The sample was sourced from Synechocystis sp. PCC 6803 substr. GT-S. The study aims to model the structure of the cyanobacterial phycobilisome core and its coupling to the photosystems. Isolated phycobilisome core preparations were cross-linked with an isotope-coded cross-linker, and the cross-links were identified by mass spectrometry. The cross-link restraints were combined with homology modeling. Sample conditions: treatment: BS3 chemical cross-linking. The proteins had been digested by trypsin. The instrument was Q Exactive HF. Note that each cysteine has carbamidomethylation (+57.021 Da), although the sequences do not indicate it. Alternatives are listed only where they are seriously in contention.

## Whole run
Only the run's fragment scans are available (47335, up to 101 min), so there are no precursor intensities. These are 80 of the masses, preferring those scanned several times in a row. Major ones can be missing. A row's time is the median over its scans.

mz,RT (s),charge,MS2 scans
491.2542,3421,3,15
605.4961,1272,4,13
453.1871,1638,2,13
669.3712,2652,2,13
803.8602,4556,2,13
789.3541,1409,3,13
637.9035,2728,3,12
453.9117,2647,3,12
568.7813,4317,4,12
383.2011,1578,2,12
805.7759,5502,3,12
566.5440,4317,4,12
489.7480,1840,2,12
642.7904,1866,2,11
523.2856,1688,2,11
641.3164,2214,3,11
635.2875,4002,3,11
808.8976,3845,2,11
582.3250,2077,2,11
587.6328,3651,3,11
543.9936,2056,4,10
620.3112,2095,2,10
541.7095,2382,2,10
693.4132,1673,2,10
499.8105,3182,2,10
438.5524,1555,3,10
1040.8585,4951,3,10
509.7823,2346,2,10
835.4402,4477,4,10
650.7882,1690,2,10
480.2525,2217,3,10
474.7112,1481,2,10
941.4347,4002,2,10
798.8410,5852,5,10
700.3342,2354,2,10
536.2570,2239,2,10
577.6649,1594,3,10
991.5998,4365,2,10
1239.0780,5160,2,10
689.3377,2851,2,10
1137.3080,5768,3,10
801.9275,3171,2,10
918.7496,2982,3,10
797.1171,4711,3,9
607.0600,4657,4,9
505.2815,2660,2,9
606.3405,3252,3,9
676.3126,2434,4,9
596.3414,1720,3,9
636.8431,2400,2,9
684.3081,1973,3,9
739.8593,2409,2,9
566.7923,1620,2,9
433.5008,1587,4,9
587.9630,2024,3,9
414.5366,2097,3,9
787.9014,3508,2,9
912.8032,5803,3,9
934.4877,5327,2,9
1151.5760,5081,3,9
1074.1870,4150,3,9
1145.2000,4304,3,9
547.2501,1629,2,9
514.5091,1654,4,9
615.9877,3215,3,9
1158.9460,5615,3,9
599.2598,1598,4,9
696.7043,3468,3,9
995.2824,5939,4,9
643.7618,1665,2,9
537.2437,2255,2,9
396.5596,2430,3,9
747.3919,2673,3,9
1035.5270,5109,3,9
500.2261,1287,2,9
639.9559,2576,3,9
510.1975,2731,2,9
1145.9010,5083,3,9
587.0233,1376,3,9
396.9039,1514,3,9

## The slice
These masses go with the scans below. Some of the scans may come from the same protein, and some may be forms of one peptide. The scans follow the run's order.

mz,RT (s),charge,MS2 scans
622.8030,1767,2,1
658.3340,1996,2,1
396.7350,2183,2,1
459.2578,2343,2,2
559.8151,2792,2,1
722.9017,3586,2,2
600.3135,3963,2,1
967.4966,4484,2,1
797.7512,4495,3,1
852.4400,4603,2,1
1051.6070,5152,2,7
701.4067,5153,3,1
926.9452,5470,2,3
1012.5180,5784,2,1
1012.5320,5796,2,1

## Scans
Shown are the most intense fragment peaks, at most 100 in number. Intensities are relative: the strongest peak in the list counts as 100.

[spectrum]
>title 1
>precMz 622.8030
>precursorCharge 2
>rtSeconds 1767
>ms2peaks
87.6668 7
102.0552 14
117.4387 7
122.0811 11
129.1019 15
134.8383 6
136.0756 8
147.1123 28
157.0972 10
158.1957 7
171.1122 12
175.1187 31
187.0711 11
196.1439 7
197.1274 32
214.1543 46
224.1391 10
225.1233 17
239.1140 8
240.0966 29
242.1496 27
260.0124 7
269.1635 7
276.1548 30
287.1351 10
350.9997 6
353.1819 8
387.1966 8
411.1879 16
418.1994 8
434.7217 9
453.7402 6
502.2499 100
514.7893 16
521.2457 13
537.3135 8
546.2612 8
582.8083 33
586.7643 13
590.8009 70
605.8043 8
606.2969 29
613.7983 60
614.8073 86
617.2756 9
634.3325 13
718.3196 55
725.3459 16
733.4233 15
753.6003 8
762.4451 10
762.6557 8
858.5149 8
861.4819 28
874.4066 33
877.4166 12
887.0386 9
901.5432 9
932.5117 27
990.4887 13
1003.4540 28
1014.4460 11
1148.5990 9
Possible identities: {"QLEGVTDPEEK": "99%"}
Source protein: GMP synthase [glutamine-hydrolyzing] (guaA, P49057)
Interpreted peaks:
| m/z | ion |
|---|---|
| 502.25 | y4 |
| 613.80 | prec-H2O++ |
| 718.32 | y6 |
| 214.15 | a2 |
| 874.41 | y8 |
| 276.15 | y2 |
| 147.11 | y1 |
| 1003.45 | y9 |
| 242.15 | b2 |
| 225.12 | b2-NH3 |
| 725.35 | b7-H2O |
| 411.19 | b4-NH3 |
| 129.10 | y1-H2O |
| 102.06 | Imm-E |
| 224.14 | b2-H2O |
| 617.28 | y5 |
| 353.18 | b3-H2O |

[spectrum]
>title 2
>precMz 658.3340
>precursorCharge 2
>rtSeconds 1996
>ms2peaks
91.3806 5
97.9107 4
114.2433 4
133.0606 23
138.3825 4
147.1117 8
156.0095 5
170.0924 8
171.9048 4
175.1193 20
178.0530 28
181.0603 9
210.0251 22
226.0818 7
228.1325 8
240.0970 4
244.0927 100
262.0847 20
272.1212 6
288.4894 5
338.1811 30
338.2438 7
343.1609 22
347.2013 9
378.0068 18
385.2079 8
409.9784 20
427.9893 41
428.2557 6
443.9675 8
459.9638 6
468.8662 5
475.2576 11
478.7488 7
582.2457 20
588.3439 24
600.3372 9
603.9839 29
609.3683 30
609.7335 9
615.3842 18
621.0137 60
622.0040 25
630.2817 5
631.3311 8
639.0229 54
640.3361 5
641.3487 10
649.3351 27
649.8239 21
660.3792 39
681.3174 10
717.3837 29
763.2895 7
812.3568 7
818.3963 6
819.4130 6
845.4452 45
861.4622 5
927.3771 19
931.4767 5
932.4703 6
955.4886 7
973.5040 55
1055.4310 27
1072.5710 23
Possible identities: {"DQVQQELQTAR": "99%"}
Source protein: DNA ligase (lig, P73196)
Interpreted peaks:
| m/z | ion |
|---|---|
| 244.09 | b2 |
| 973.50 | y8 |
| 845.45 | y7 |
| 717.38 | y6 |
| 649.34 | prec-H2O++ |
| 588.34 | y5 |
| 1072.57 | y9 |
| 343.16 | b3 |
| 649.82 | prec-NH3++ |
| 175.12 | y1 |
| 582.25 | b5-NH3 |
| 475.26 | y4 |
| 347.20 | y3 |
| 478.75 | y8-NH3++ |
| 226.08 | b2-H2O |
| 955.49 | y8-H2O |

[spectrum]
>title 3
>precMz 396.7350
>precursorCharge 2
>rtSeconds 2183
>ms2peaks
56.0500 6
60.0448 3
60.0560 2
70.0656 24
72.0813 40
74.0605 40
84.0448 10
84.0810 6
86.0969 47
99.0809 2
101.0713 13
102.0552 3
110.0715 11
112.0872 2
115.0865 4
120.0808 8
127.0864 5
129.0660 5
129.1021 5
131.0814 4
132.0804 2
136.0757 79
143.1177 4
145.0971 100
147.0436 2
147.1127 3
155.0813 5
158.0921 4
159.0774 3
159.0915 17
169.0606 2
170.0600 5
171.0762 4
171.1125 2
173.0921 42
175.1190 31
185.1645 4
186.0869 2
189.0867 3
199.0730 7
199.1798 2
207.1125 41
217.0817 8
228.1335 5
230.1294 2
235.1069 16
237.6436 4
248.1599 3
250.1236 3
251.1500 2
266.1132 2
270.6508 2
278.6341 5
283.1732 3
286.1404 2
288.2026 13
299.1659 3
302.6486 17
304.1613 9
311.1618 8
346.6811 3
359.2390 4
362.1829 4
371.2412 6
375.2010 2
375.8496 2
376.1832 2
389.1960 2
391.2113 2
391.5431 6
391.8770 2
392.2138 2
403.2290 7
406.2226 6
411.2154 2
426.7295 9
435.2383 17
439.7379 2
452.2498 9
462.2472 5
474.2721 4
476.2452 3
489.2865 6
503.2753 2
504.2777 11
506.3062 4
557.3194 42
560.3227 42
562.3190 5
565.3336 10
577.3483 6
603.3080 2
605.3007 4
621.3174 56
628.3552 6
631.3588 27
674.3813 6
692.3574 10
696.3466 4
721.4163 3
Possible identities: {"AGVIGFTK": "90%"}
Source protein: 3-oxoacyl-[acyl-carrier-protein] reductase (fabG, P73574)
Interpreted peaks:
| m/z | ion |
|---|---|
| 86.10 | Imm-L/I |
| 74.06 | Imm-T |
| 72.08 | Imm-V |
| 101.07 | a2 |
| 565.33 | y5 |
| 452.25 | y4 |
| 120.08 | Imm-F |
| 84.08 | Imm-K-NH3 |
| 129.07 | b2 |
| 228.13 | b3 |
| 129.10 | y1-H2O |
| 147.11 | y1 |
| 721.42 | y7 |
| 248.16 | y2 |
| 283.17 | y5++ |

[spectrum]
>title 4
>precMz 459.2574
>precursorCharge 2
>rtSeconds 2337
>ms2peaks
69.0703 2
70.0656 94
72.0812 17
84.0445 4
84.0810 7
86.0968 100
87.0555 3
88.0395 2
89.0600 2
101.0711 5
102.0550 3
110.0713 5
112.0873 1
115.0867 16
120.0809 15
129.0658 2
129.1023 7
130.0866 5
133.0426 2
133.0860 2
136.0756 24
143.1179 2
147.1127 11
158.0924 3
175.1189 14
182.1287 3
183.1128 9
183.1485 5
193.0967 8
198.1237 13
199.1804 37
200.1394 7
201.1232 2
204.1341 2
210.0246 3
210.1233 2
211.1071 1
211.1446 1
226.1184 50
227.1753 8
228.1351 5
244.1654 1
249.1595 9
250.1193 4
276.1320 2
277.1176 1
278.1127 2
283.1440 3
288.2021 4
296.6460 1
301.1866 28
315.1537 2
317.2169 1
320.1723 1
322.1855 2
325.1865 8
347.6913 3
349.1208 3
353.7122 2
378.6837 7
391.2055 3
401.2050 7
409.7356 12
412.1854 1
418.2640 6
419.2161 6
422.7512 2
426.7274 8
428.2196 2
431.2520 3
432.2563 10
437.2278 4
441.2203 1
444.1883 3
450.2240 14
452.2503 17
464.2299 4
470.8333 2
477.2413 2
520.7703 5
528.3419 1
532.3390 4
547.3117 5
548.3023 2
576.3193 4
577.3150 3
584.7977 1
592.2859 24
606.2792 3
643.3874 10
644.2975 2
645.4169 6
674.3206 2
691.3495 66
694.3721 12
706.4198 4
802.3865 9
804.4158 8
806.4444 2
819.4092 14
Possible identities: {"IIDFQPGK": "99%"}
Source protein: 3-hydroxyacyl-[acyl-carrier-protein] dehydratase FabZ (fabZ, P73848)
Interpreted peaks:
| m/z | ion |
|---|---|
| 86.10 | Imm-L/I |
| 70.07 | Imm-P |
| 226.12 | internal QP |
| 199.18 | a2 |
| 301.19 | y3 |
| 120.08 | Imm-F |
| 198.12 | internal QP-CO |
| 147.11 | y1 |
| 227.18 | b2 |
| 84.08 | Imm-K-NH3 |
| 129.10 | y1-H2O |
| 101.07 | Imm-Q |
| 130.09 | y1-NH3 |
| 576.32 | y5 |
| 84.04 | Imm-Q-NH3 |
| 88.04 | Imm-D |
| 276.13 | internal FQ |
| 204.13 | y2 |
| 674.32 | y6-NH3 |

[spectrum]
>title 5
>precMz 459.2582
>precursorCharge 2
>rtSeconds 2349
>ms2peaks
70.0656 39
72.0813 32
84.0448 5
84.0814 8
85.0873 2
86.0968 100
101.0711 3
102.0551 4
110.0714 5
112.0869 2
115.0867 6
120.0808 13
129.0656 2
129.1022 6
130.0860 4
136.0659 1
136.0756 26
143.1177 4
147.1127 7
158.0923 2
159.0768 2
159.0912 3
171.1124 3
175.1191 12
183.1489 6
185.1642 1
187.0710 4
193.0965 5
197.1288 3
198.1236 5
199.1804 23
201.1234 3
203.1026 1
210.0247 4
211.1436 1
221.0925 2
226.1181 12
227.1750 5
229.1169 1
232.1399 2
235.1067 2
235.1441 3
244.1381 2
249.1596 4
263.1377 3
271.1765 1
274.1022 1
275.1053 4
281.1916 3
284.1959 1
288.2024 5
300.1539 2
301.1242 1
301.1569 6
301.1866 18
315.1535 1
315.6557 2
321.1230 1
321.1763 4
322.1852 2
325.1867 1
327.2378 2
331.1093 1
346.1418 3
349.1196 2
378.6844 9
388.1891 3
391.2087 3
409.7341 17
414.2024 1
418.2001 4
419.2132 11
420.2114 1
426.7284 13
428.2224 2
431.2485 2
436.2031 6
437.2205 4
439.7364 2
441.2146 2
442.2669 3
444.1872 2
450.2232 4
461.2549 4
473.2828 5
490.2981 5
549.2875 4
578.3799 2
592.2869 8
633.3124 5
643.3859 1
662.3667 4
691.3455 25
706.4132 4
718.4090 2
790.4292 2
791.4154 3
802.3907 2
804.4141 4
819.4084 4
Same precursor as scan 4 and at about the same time. Recurring here: that scan's b2, y1 and y3.
Possible identities: {"IIDFQPGK": "80%"}
Source protein: 3-hydroxyacyl-[acyl-carrier-protein] dehydratase FabZ (fabZ, P73848), if the peptide is right
Interpreted peaks:
| m/z | ion |
|---|---|
| 86.10 | Imm-L/I |
| 70.07 | Imm-P |
| 691.35 | y6 |
| 199.18 | a2 |
| 301.19 | y3 |
| 120.08 | Imm-F |
| 84.08 | Imm-K-NH3 |
| 147.11 | y1 |
| 129.10 | y1-H2O |
| 227.18 | b2 |
| 84.04 | Imm-Q-NH3 |
| 130.09 | y1-NH3 |
| 101.07 | Imm-Q |

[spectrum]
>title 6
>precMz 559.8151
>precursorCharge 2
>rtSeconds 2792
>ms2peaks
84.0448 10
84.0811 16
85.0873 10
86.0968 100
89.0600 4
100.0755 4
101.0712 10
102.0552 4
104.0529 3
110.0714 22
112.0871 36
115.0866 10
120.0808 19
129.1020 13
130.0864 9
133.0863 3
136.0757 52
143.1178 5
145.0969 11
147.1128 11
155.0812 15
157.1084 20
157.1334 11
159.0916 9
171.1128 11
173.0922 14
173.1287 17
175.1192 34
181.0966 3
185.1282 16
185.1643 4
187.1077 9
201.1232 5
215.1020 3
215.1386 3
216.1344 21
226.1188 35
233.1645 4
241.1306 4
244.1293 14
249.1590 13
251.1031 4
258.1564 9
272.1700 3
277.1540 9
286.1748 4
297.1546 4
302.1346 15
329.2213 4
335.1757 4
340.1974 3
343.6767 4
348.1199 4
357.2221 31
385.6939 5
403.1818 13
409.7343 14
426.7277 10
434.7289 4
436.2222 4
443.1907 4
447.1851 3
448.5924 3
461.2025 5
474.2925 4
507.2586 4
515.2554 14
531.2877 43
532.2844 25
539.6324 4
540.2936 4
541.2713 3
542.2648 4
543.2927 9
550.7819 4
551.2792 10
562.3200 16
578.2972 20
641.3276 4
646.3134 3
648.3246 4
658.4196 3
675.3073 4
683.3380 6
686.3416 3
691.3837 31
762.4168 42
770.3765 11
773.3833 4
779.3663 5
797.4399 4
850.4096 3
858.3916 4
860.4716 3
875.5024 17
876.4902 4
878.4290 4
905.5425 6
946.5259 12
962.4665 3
Possible identities: {"ATALALAATGMK": "99%"}
Source protein: 3-oxoacyl-[acyl-carrier-protein] reductase (fabG, P73574)
Interpreted peaks:
| m/z | ion |
|---|---|
| 86.10 | Imm-L/I |
| 762.42 | y8 |
| 226.12 | b3-H2O |
| 691.38 | y7 |
| 216.13 | a3 |
| 578.30 | y6 |
| 875.50 | y9 |
| 84.08 | Imm-K-NH3 |
| 155.08 | b2-H2O |
| 173.09 | b2 |
| 244.13 | b3 |
| 129.10 | y1-H2O |
| 147.11 | y1 |
| 145.10 | a2 |
| 130.09 | y1-NH3 |
| 436.22 | y4 |
| 507.26 | y5 |
| 335.18 | y3 |
| 286.17 | internal TAL |
| 104.05 | Imm-M |

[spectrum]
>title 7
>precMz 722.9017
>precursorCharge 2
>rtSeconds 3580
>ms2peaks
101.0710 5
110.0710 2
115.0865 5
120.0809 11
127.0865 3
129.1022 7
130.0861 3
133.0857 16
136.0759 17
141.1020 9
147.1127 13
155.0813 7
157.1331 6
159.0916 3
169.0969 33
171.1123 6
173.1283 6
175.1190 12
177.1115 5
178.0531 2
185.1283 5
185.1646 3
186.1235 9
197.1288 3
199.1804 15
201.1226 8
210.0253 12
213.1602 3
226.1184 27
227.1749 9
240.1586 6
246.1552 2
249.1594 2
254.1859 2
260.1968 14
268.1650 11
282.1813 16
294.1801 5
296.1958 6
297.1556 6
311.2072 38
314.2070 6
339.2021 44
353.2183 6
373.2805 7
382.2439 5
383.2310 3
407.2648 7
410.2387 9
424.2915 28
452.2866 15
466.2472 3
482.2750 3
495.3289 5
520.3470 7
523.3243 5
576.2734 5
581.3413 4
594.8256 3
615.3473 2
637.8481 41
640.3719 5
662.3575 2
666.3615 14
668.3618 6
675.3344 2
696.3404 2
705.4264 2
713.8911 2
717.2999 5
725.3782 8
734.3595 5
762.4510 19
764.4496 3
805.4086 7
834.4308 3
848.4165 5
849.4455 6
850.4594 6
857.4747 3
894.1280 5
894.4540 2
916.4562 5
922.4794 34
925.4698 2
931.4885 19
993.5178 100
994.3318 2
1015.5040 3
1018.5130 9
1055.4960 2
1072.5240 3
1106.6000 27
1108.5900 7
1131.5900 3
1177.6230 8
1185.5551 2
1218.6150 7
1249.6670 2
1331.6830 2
Possible identities: {"LISLSPPEVNTFK": "90%"}
Source protein: Sll1315 protein (sll1315, P73588)
Interpreted peaks:
| m/z | ion |
|---|---|
| 931.49 | y8 |
| 199.18 | a2 |
| 666.36 | y12++ |
| 147.11 | y1 |
| 120.08 | Imm-F |
| 227.17 | b2 |
| 1018.51 | y9 |
| 129.10 | y1-H2O |
| 1218.62 | y11 |
| 296.20 | b3-H2O |
| 314.21 | b3 |
| 294.18 | y2 |
| 130.09 | y1-NH3 |
| 466.25 | y8++ |
| 1131.59 | y10 |
| 834.43 | y7 |
| 713.89 | prec-H2O++ |

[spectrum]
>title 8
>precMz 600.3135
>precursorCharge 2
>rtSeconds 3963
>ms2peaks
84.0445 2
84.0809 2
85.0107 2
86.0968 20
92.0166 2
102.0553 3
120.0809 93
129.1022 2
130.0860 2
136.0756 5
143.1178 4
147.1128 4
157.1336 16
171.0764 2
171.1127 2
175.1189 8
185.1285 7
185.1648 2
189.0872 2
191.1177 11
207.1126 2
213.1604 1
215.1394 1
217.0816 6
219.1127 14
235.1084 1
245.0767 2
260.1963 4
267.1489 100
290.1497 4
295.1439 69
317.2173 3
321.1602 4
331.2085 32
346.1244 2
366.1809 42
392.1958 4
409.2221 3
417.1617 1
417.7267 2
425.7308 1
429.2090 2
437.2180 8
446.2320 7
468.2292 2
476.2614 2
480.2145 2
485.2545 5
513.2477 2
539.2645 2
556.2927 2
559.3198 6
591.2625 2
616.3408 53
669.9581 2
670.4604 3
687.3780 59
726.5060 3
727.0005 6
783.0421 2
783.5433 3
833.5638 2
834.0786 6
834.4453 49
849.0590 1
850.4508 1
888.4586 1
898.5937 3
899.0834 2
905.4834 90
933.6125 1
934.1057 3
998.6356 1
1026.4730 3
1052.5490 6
Possible identities: {"FFAFAGIDGVR": "99%"}
Source protein: 3-hydroxyacyl-[acyl-carrier-protein] dehydratase FabZ (fabZ, P73848)
Interpreted peaks:
| m/z | ion |
|---|---|
| 267.15 | a2 |
| 120.08 | Imm-F |
| 905.48 | y9 |
| 295.14 | b2 |
| 687.38 | y7 |
| 616.34 | y6 |
| 834.45 | y8 |
| 366.18 | b3 |
| 331.21 | y3 |
| 86.10 | Imm-L/I |
| 219.11 | internal FA |
| 191.12 | internal FA-CO |
| 175.12 | y1 |
| 437.22 | internal FAFA |
| 446.23 | y4 |
| 1052.55 | y10 |
| 559.32 | y5 |
| 485.25 | a4 |
| 290.15 | internal AFA |
| 143.12 | internal GI-CO |
| 171.11 | internal GI |
| 513.25 | b4 |
| 417.73 | y8++ |
| 429.21 | y4-NH3 |
| 888.46 | y9-NH3 |

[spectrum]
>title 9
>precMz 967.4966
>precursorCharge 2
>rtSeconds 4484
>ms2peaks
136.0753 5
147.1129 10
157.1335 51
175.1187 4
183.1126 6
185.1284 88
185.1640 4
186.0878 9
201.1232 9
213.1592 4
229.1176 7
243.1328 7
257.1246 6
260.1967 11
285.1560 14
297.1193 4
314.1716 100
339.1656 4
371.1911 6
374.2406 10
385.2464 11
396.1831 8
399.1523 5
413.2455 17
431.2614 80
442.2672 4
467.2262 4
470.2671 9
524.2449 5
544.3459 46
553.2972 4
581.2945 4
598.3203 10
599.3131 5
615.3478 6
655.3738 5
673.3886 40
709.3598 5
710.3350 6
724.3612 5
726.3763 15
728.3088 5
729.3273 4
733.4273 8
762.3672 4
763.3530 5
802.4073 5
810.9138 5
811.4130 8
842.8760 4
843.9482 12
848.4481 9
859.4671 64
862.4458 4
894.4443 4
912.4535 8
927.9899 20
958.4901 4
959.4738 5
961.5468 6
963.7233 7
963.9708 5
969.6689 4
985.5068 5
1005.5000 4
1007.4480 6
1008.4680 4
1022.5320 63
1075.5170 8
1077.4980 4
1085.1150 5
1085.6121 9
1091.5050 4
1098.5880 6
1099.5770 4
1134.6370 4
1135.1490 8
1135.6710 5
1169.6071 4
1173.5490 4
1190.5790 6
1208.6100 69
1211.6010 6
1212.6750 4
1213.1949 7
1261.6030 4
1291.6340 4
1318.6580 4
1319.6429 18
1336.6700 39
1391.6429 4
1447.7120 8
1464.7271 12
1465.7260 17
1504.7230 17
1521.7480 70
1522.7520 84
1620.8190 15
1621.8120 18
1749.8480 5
Possible identities: {"ALEVGQQWYWEIGNLK": "99%"}
Source protein: ATP synthase subunit a (atpB, P27178)
Interpreted peaks:
| m/z | ion |
|---|---|
| 314.17 | b3 |
| 185.13 | b2 |
| 1522.75 | y12 13C |
| 431.26 | y4 |
| 1521.75 | y12 |
| 1208.61 | y9 |
| 859.47 | y7 |
| 1022.53 | y8 |
| 157.13 | a2 |
| 544.35 | y5 |
| 673.39 | y6 |
| 1336.67 | y10 |
| 1621.81 | y13 13C |
| 1319.64 | y10-NH3 |
| 1465.73 | y11 13C |
| 1504.72 | y12-NH3 |
| 726.38 | b7 |
| 1620.82 | y13 |
| 285.16 | internal VGQ |
| 1464.73 | y11 |
| 260.20 | y2 |
| 147.11 | y1 |
| 374.24 | y3 |
| 598.32 | b6 |
| 201.12 | internal EV-CO |
| 186.09 | internal GQ |
| 912.45 | b8 |
| 811.41 | y13++ 13C |
| 1075.52 | b9 |
| 1447.71 | y11-NH3 |
| 243.13 | internal LE |
| 229.12 | internal EV |
| 257.12 | internal QQ |
| 802.41 | y13-NH3++ |
| 810.91 | y13++ |
| 1749.85 | y14 |
| 655.37 | y6-H2O |
| 136.08 | Imm-Y |
| 724.36 | y11-NH3++ |
| 958.49 | prec-H2O++ |
| 581.29 | b6-NH3 |
| 894.44 | b8-H2O |
| 1005.50 | y8-NH3 |
| 1318.66 | y10-H2O |
| 1261.60 | b10 |

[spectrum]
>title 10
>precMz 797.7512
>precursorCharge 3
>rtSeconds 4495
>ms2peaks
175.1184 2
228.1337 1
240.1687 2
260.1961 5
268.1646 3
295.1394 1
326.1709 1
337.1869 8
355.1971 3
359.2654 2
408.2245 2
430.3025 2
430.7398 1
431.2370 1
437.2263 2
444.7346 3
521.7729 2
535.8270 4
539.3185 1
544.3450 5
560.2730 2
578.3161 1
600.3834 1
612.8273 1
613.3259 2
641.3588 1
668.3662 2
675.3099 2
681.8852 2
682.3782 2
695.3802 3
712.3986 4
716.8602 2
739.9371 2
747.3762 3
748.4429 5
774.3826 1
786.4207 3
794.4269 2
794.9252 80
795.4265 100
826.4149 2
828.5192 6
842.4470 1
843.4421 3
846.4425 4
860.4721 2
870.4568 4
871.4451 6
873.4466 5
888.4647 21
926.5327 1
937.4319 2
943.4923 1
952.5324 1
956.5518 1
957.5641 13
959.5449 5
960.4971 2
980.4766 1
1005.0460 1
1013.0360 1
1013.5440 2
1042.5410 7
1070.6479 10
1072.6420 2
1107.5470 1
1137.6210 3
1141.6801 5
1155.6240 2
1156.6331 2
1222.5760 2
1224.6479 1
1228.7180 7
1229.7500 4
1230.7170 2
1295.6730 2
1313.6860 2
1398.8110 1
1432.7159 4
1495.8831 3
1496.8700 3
Possible identities: {"PHENVVAVLPIDFSPEVEPFR": "75%"}
Source protein: Carboxysome shell protein CcmK4 (ccmK4, P73407), if the peptide is right
Interpreted peaks:
| m/z | ion |
|---|---|
| 959.54 | b9 |
| 873.45 | y7 |
| 846.44 | b8 |
| 1432.72 | y12 |
| 747.38 | b7 |
| 175.12 | y1 |
| 960.50 | y8 |
| 1222.58 | y10 |
| 437.23 | y7++ |
| 716.86 | y12++ |
| 1107.55 | y9 |

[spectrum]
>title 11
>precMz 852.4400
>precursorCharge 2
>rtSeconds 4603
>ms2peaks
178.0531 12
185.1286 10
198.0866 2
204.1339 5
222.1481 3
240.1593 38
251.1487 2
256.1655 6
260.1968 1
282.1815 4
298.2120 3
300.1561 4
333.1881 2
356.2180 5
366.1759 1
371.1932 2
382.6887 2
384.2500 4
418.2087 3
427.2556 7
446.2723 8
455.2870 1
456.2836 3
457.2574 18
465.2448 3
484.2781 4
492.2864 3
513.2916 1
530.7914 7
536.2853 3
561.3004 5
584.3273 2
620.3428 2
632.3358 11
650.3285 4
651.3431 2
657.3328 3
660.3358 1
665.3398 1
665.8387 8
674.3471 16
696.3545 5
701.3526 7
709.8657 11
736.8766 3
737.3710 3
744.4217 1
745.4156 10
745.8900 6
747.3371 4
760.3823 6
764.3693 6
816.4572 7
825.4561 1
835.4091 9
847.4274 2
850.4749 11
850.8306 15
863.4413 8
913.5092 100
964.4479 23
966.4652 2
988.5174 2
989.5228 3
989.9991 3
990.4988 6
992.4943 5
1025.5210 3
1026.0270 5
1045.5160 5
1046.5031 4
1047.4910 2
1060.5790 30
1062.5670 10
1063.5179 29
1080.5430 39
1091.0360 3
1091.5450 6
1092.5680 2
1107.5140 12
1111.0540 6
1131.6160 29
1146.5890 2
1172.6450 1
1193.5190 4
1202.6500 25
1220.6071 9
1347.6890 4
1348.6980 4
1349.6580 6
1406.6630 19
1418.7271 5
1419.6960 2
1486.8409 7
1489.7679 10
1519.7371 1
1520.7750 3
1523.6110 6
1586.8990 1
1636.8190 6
Possible identities: {"ALIGELDEGWQTMLK": "90%"}
Source protein: Probable thylakoid lumen protein sll0997 (sll0997, P73126)
Interpreted peaks:
| m/z | ion |
|---|---|
| 1406.66 | y12 |
| 1107.51 | y9 |
| 185.13 | b2 |
| 1220.61 | y10 |
| 863.44 | y7 |
| 760.38 | y13++ |
| 1349.66 | y11 |
| 992.49 | y8 |
| 484.28 | b5 |
| 298.21 | b3 |
| 456.28 | a5 |
| 492.29 | y4 |
| 620.34 | y5 |
| 260.20 | y2 |
| 1519.74 | y13 |

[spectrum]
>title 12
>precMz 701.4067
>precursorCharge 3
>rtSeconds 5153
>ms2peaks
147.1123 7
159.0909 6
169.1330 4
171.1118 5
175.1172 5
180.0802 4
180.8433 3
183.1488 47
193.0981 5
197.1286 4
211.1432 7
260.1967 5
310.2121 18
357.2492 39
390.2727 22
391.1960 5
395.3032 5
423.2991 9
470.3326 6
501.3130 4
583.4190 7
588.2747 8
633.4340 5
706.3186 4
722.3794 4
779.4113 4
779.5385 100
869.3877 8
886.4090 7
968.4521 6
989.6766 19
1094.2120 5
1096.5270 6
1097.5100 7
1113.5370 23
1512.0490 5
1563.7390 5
Possible identities: {"GLGYFANYVQPIPVLLPIK": "99%"}
Source protein: ATP synthase subunit a (atpB, P27178)
Interpreted peaks:
| m/z | ion |
|---|---|
| 779.54 | y7 |
| 183.15 | internal PI-CO |
| 357.25 | y3 |
| 1113.54 | b10 |
| 390.27 | y7++ |
| 989.68 | y9 |
| 310.21 | internal IPV |
| 423.30 | internal IPVL |
| 869.39 | b8-NH3 |
| 211.14 | internal PI |
| 583.42 | y5 |
| 147.11 | y1 |
| 886.41 | b8 |
| 470.33 | y4 |
| 968.45 | b9-NH3 |
| 633.43 | internal PIPVLL |
| 260.20 | y2 |
| 171.11 | b2 |
| 391.20 | b4 |
| 706.32 | b7-NH3 |
| 169.13 | internal PV-CO |
| 197.13 | internal PV |

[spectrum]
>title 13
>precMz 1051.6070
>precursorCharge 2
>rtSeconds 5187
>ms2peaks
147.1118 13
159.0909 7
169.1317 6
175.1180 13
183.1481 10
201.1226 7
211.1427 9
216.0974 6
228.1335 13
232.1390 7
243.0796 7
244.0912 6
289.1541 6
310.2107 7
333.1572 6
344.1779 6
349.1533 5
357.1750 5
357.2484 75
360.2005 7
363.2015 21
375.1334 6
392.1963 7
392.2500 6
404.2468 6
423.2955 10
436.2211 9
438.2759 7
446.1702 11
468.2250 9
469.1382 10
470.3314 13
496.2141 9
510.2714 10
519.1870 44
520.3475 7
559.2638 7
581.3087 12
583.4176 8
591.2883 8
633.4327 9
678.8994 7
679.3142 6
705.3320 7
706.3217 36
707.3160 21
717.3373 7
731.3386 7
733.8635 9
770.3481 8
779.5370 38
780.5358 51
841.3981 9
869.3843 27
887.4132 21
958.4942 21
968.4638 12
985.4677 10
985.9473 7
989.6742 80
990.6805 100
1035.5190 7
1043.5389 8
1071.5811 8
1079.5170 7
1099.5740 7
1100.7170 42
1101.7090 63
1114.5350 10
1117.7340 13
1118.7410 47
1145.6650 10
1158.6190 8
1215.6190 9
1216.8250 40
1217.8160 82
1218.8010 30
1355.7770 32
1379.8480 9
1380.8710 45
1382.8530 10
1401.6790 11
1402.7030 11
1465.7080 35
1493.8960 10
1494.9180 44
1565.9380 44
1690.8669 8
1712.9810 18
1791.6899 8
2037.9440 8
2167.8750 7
The same neutral mass as scan 12, in a different charge state. Recurring here: that scan's y1, y3, y4, y5, y7 and y9.
Possible identities: {"GLGYFANYVQPIPVLLPIK": "99%"}
Source protein: ATP synthase subunit a (atpB, P27178)
Interpreted peaks:
| m/z | ion |
|---|---|
| 989.67 | y9 |
| 357.25 | y3 |
| 1100.72 | y10-NH3 |
| 779.54 | y7 |
| 706.32 | b7-NH3 |
| 869.38 | b8-NH3 |
| 1117.73 | y10 |
| 147.11 | y1 |
| 228.13 | b3 |
| 470.33 | y4 |
| 968.46 | b9-NH3 |
| 1402.70 | b13-H2O |
| 985.47 | b9 |
| 423.30 | internal IPVL |
| 1493.90 | y13 |
| 633.43 | internal PIPVLL |
| 496.21 | internal YFAN |
| 1379.85 | y12 |
| 591.29 | b6-H2O |
| 583.42 | y5 |
| 310.21 | internal IPV |
| 520.35 | internal PIPVL |
| 705.33 | b7-H2O |
| 333.16 | internal FAN |

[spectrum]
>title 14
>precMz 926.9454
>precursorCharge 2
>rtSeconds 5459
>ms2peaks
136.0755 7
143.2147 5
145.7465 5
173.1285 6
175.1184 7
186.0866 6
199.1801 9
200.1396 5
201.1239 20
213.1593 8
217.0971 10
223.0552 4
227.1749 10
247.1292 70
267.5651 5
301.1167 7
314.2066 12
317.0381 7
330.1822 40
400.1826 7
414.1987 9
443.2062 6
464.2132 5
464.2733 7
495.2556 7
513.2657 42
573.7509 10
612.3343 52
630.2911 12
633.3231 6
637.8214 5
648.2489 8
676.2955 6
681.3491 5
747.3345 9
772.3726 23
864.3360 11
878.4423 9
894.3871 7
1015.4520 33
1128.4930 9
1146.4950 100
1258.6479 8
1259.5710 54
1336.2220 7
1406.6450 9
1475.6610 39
Possible identities: {"VDGQLVCGGEMLFSLID": "99%"}
Source protein: 3-hydroxyacyl-[acyl-carrier-protein] dehydratase FabZ (fabZ, P73848)
Interpreted peaks:
| m/z | ion |
|---|---|
| 1146.50 | b11 |
| 247.13 | y2 |
| 1259.57 | b12 |
| 612.33 | b6 |
| 513.27 | b5 |
| 1475.66 | b14-H2O |
| 1015.45 | b10 |
| 772.37 | b7 |
| 201.12 | internal SL |
| 314.21 | internal SLI |
| 227.17 | internal LI |
| 1128.49 | b11-H2O |
| 414.20 | internal DGQL |
| 1406.65 | b13 |
| 199.18 | internal LI-CO |
| 213.16 | internal LV |
| 400.18 | b4 |
| 301.12 | internal DGQ |
| 495.26 | b5-H2O |
| 186.09 | internal GQ |
| 173.13 | internal SL-CO |

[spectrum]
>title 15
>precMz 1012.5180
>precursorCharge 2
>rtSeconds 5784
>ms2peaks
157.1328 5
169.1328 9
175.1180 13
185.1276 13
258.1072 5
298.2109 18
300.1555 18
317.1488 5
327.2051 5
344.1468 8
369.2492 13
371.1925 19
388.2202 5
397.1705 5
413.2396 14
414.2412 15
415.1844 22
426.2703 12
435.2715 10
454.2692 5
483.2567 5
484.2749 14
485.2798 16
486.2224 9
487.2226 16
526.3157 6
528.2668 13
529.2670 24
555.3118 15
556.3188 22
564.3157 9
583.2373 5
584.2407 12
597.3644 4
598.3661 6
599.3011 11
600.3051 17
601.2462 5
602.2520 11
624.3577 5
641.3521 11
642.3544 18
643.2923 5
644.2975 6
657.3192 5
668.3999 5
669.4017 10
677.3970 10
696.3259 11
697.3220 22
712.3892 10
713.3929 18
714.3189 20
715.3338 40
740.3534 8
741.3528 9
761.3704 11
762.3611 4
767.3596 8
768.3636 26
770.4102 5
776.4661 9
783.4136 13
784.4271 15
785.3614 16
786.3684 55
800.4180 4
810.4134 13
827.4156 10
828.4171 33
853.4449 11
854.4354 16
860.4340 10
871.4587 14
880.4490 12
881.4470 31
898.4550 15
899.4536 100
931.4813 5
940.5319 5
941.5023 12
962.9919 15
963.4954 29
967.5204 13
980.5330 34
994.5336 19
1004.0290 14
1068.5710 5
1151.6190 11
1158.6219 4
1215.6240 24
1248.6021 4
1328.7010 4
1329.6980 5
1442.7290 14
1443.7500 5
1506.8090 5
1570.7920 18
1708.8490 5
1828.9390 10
Possible identities: {"VPSGIQNLM[+15.9949]EYVLEFLR": "90%"}
Source protein: ATP synthase subunit a (atpB, P27178)
Interpreted peaks:
| m/z | ion |
|---|---|
| 980.53 | prec-CH4SO++ |
| 963.50 | y16++ 13C |
| 1215.62 | y9 |
| 1570.79 | y12 |
| 962.99 | y16++ |
| 1442.73 | y11 |
| 1004.03 | prec-NH3++ |
| 175.12 | y1 |
| 426.27 | a5 |
| 599.30 | y9-H2O++ |
| 435.27 | y3 |
| 677.40 | y5 |
| 169.13 | a2 |
| 776.47 | y6 |
| 564.32 | y4 |
| 454.27 | b5 |
| 1329.70 | y10 13C |
| 1068.57 | y8 |
| 1248.60 | b11 |
| 1328.70 | y10 |

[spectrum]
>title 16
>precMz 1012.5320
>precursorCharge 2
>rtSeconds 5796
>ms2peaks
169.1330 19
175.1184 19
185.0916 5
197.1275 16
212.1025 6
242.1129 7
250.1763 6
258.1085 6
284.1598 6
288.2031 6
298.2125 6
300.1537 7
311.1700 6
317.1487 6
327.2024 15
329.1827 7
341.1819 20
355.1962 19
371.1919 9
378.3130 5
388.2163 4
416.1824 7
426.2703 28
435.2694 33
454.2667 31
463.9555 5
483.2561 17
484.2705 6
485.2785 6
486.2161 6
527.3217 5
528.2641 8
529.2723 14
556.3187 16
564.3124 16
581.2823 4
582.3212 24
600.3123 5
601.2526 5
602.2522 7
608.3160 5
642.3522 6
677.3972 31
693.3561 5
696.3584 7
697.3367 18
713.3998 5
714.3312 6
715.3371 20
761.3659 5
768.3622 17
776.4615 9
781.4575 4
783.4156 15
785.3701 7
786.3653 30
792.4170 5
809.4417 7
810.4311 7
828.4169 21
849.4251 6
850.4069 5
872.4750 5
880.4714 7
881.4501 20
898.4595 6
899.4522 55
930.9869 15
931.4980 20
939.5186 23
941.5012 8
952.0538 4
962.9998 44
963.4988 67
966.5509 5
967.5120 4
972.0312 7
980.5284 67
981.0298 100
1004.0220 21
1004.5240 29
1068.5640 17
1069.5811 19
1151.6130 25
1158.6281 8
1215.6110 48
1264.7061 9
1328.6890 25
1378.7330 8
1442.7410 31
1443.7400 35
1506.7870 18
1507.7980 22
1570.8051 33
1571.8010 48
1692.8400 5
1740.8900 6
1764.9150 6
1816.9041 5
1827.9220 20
The same precursor as scan 15 and at about the same time. Recurring here: that scan's y5, y6, y8, y9, y10, y11, y12 and y16++.
Possible identities: {"VPSGIQNLM[+15.9949]EYVLEFLR": "99%"}
Source protein: ATP synthase subunit a (atpB, P27178)
Interpreted peaks:
| m/z | ion |
|---|---|
| 981.03 | prec-CH4SO++ 13C |
| 980.53 | prec-CH4SO++ |
| 963.50 | y16++ 13C |
| 1571.80 | b14-H2O |
| 1215.61 | y9 |
| 963.00 | y16++ |
| 1443.74 | b13-NH3 |
| 435.27 | y3 |
| 1570.81 | y12 |
| 677.40 | y5 |
| 454.27 | b5 |
| 1442.74 | y11 |
| 1004.52 | prec-NH3++ 13C |
| 426.27 | a5 |
| 1328.69 | y10 |
| 1151.61 | y9-CH4SO |
| 582.32 | b6 |
| 939.52 | y7 |
| 1507.80 | y12-CH4SO 13C |
| 1004.02 | prec-NH3++ |
| 341.18 | b4 |
| 1827.92 | y15 |
| 169.13 | a2 |
| 175.12 | y1 |
| 355.20 | internal PSGI |
| 1506.79 | y12-CH4SO |
| 483.26 | internal PSGIQ |
| 1068.56 | y8 |
| 197.13 | b2 |
| 564.31 | y4 |
| 776.46 | y6 |
| 1378.73 | y11-CH4SO |
| 696.36 | b7 |
| 809.44 | b8 |
| 242.11 | internal PSG |
| 288.20 | y2 |
| 284.16 | b3 |
| 1740.89 | y14 |
| 608.32 | y9++ |
| 792.42 | b8-NH3 |
| 781.46 | a8 |

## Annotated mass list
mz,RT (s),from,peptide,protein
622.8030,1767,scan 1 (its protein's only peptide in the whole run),QLEGVTDPEEK,guaA (rests on one peptide)
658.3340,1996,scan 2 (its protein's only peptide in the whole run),DQVQQELQTAR,lig (rests on one peptide)
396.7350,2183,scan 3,AGVIGFTK,fabG
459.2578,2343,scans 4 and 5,IIDFQPGK,fabZ
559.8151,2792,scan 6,ATALALAATGMK,fabG
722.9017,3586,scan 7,LISLSPPEVNTFK,Sll1315 protein (P73588)
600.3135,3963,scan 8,FFAFAGIDGVR,fabZ
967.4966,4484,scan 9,ALEVGQQWYWEIGNLK,atpB
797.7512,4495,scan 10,PHENVVAVLPIDFSPEVEPFR (uncertain),"ccmK4, if the peptide is right"
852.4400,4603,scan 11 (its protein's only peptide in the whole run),ALIGELDEGWQTMLK,sll0997 (rests on one peptide)
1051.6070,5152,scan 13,GLGYFANYVQPIPVLLPIK,atpB
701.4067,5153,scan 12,GLGYFANYVQPIPVLLPIK,atpB
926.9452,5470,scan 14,VDGQLVCGGEMLFSLID,fabZ
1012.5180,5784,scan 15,VPSGIQNLM[+15.9949]EYVLEFLR,atpB
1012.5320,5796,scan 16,VPSGIQNLM[+15.9949]EYVLEFLR,atpB

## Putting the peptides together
- Scans 3 and 6: 2 peptides of 3-oxoacyl-[acyl-carrier-protein] reductase (fabG, P73574). These scans cover residues 21-32 and 161-168 of its 247 residues.
- Scans 4, 8 and 14: 3 peptides of 3-hydroxyacyl-[acyl-carrier-protein] dehydratase FabZ (fabZ, P73848). These scans cover residues 45-52, 104-114 and 148-164 of its 164 residues. Scan 5 may belong here too.
- Scans 9, 12, 13, 15 and 16: 3 peptides of ATP synthase subunit a (atpB, P27178). These scans cover residues 43-58, 88-104 and 183-201 of its 276 residues.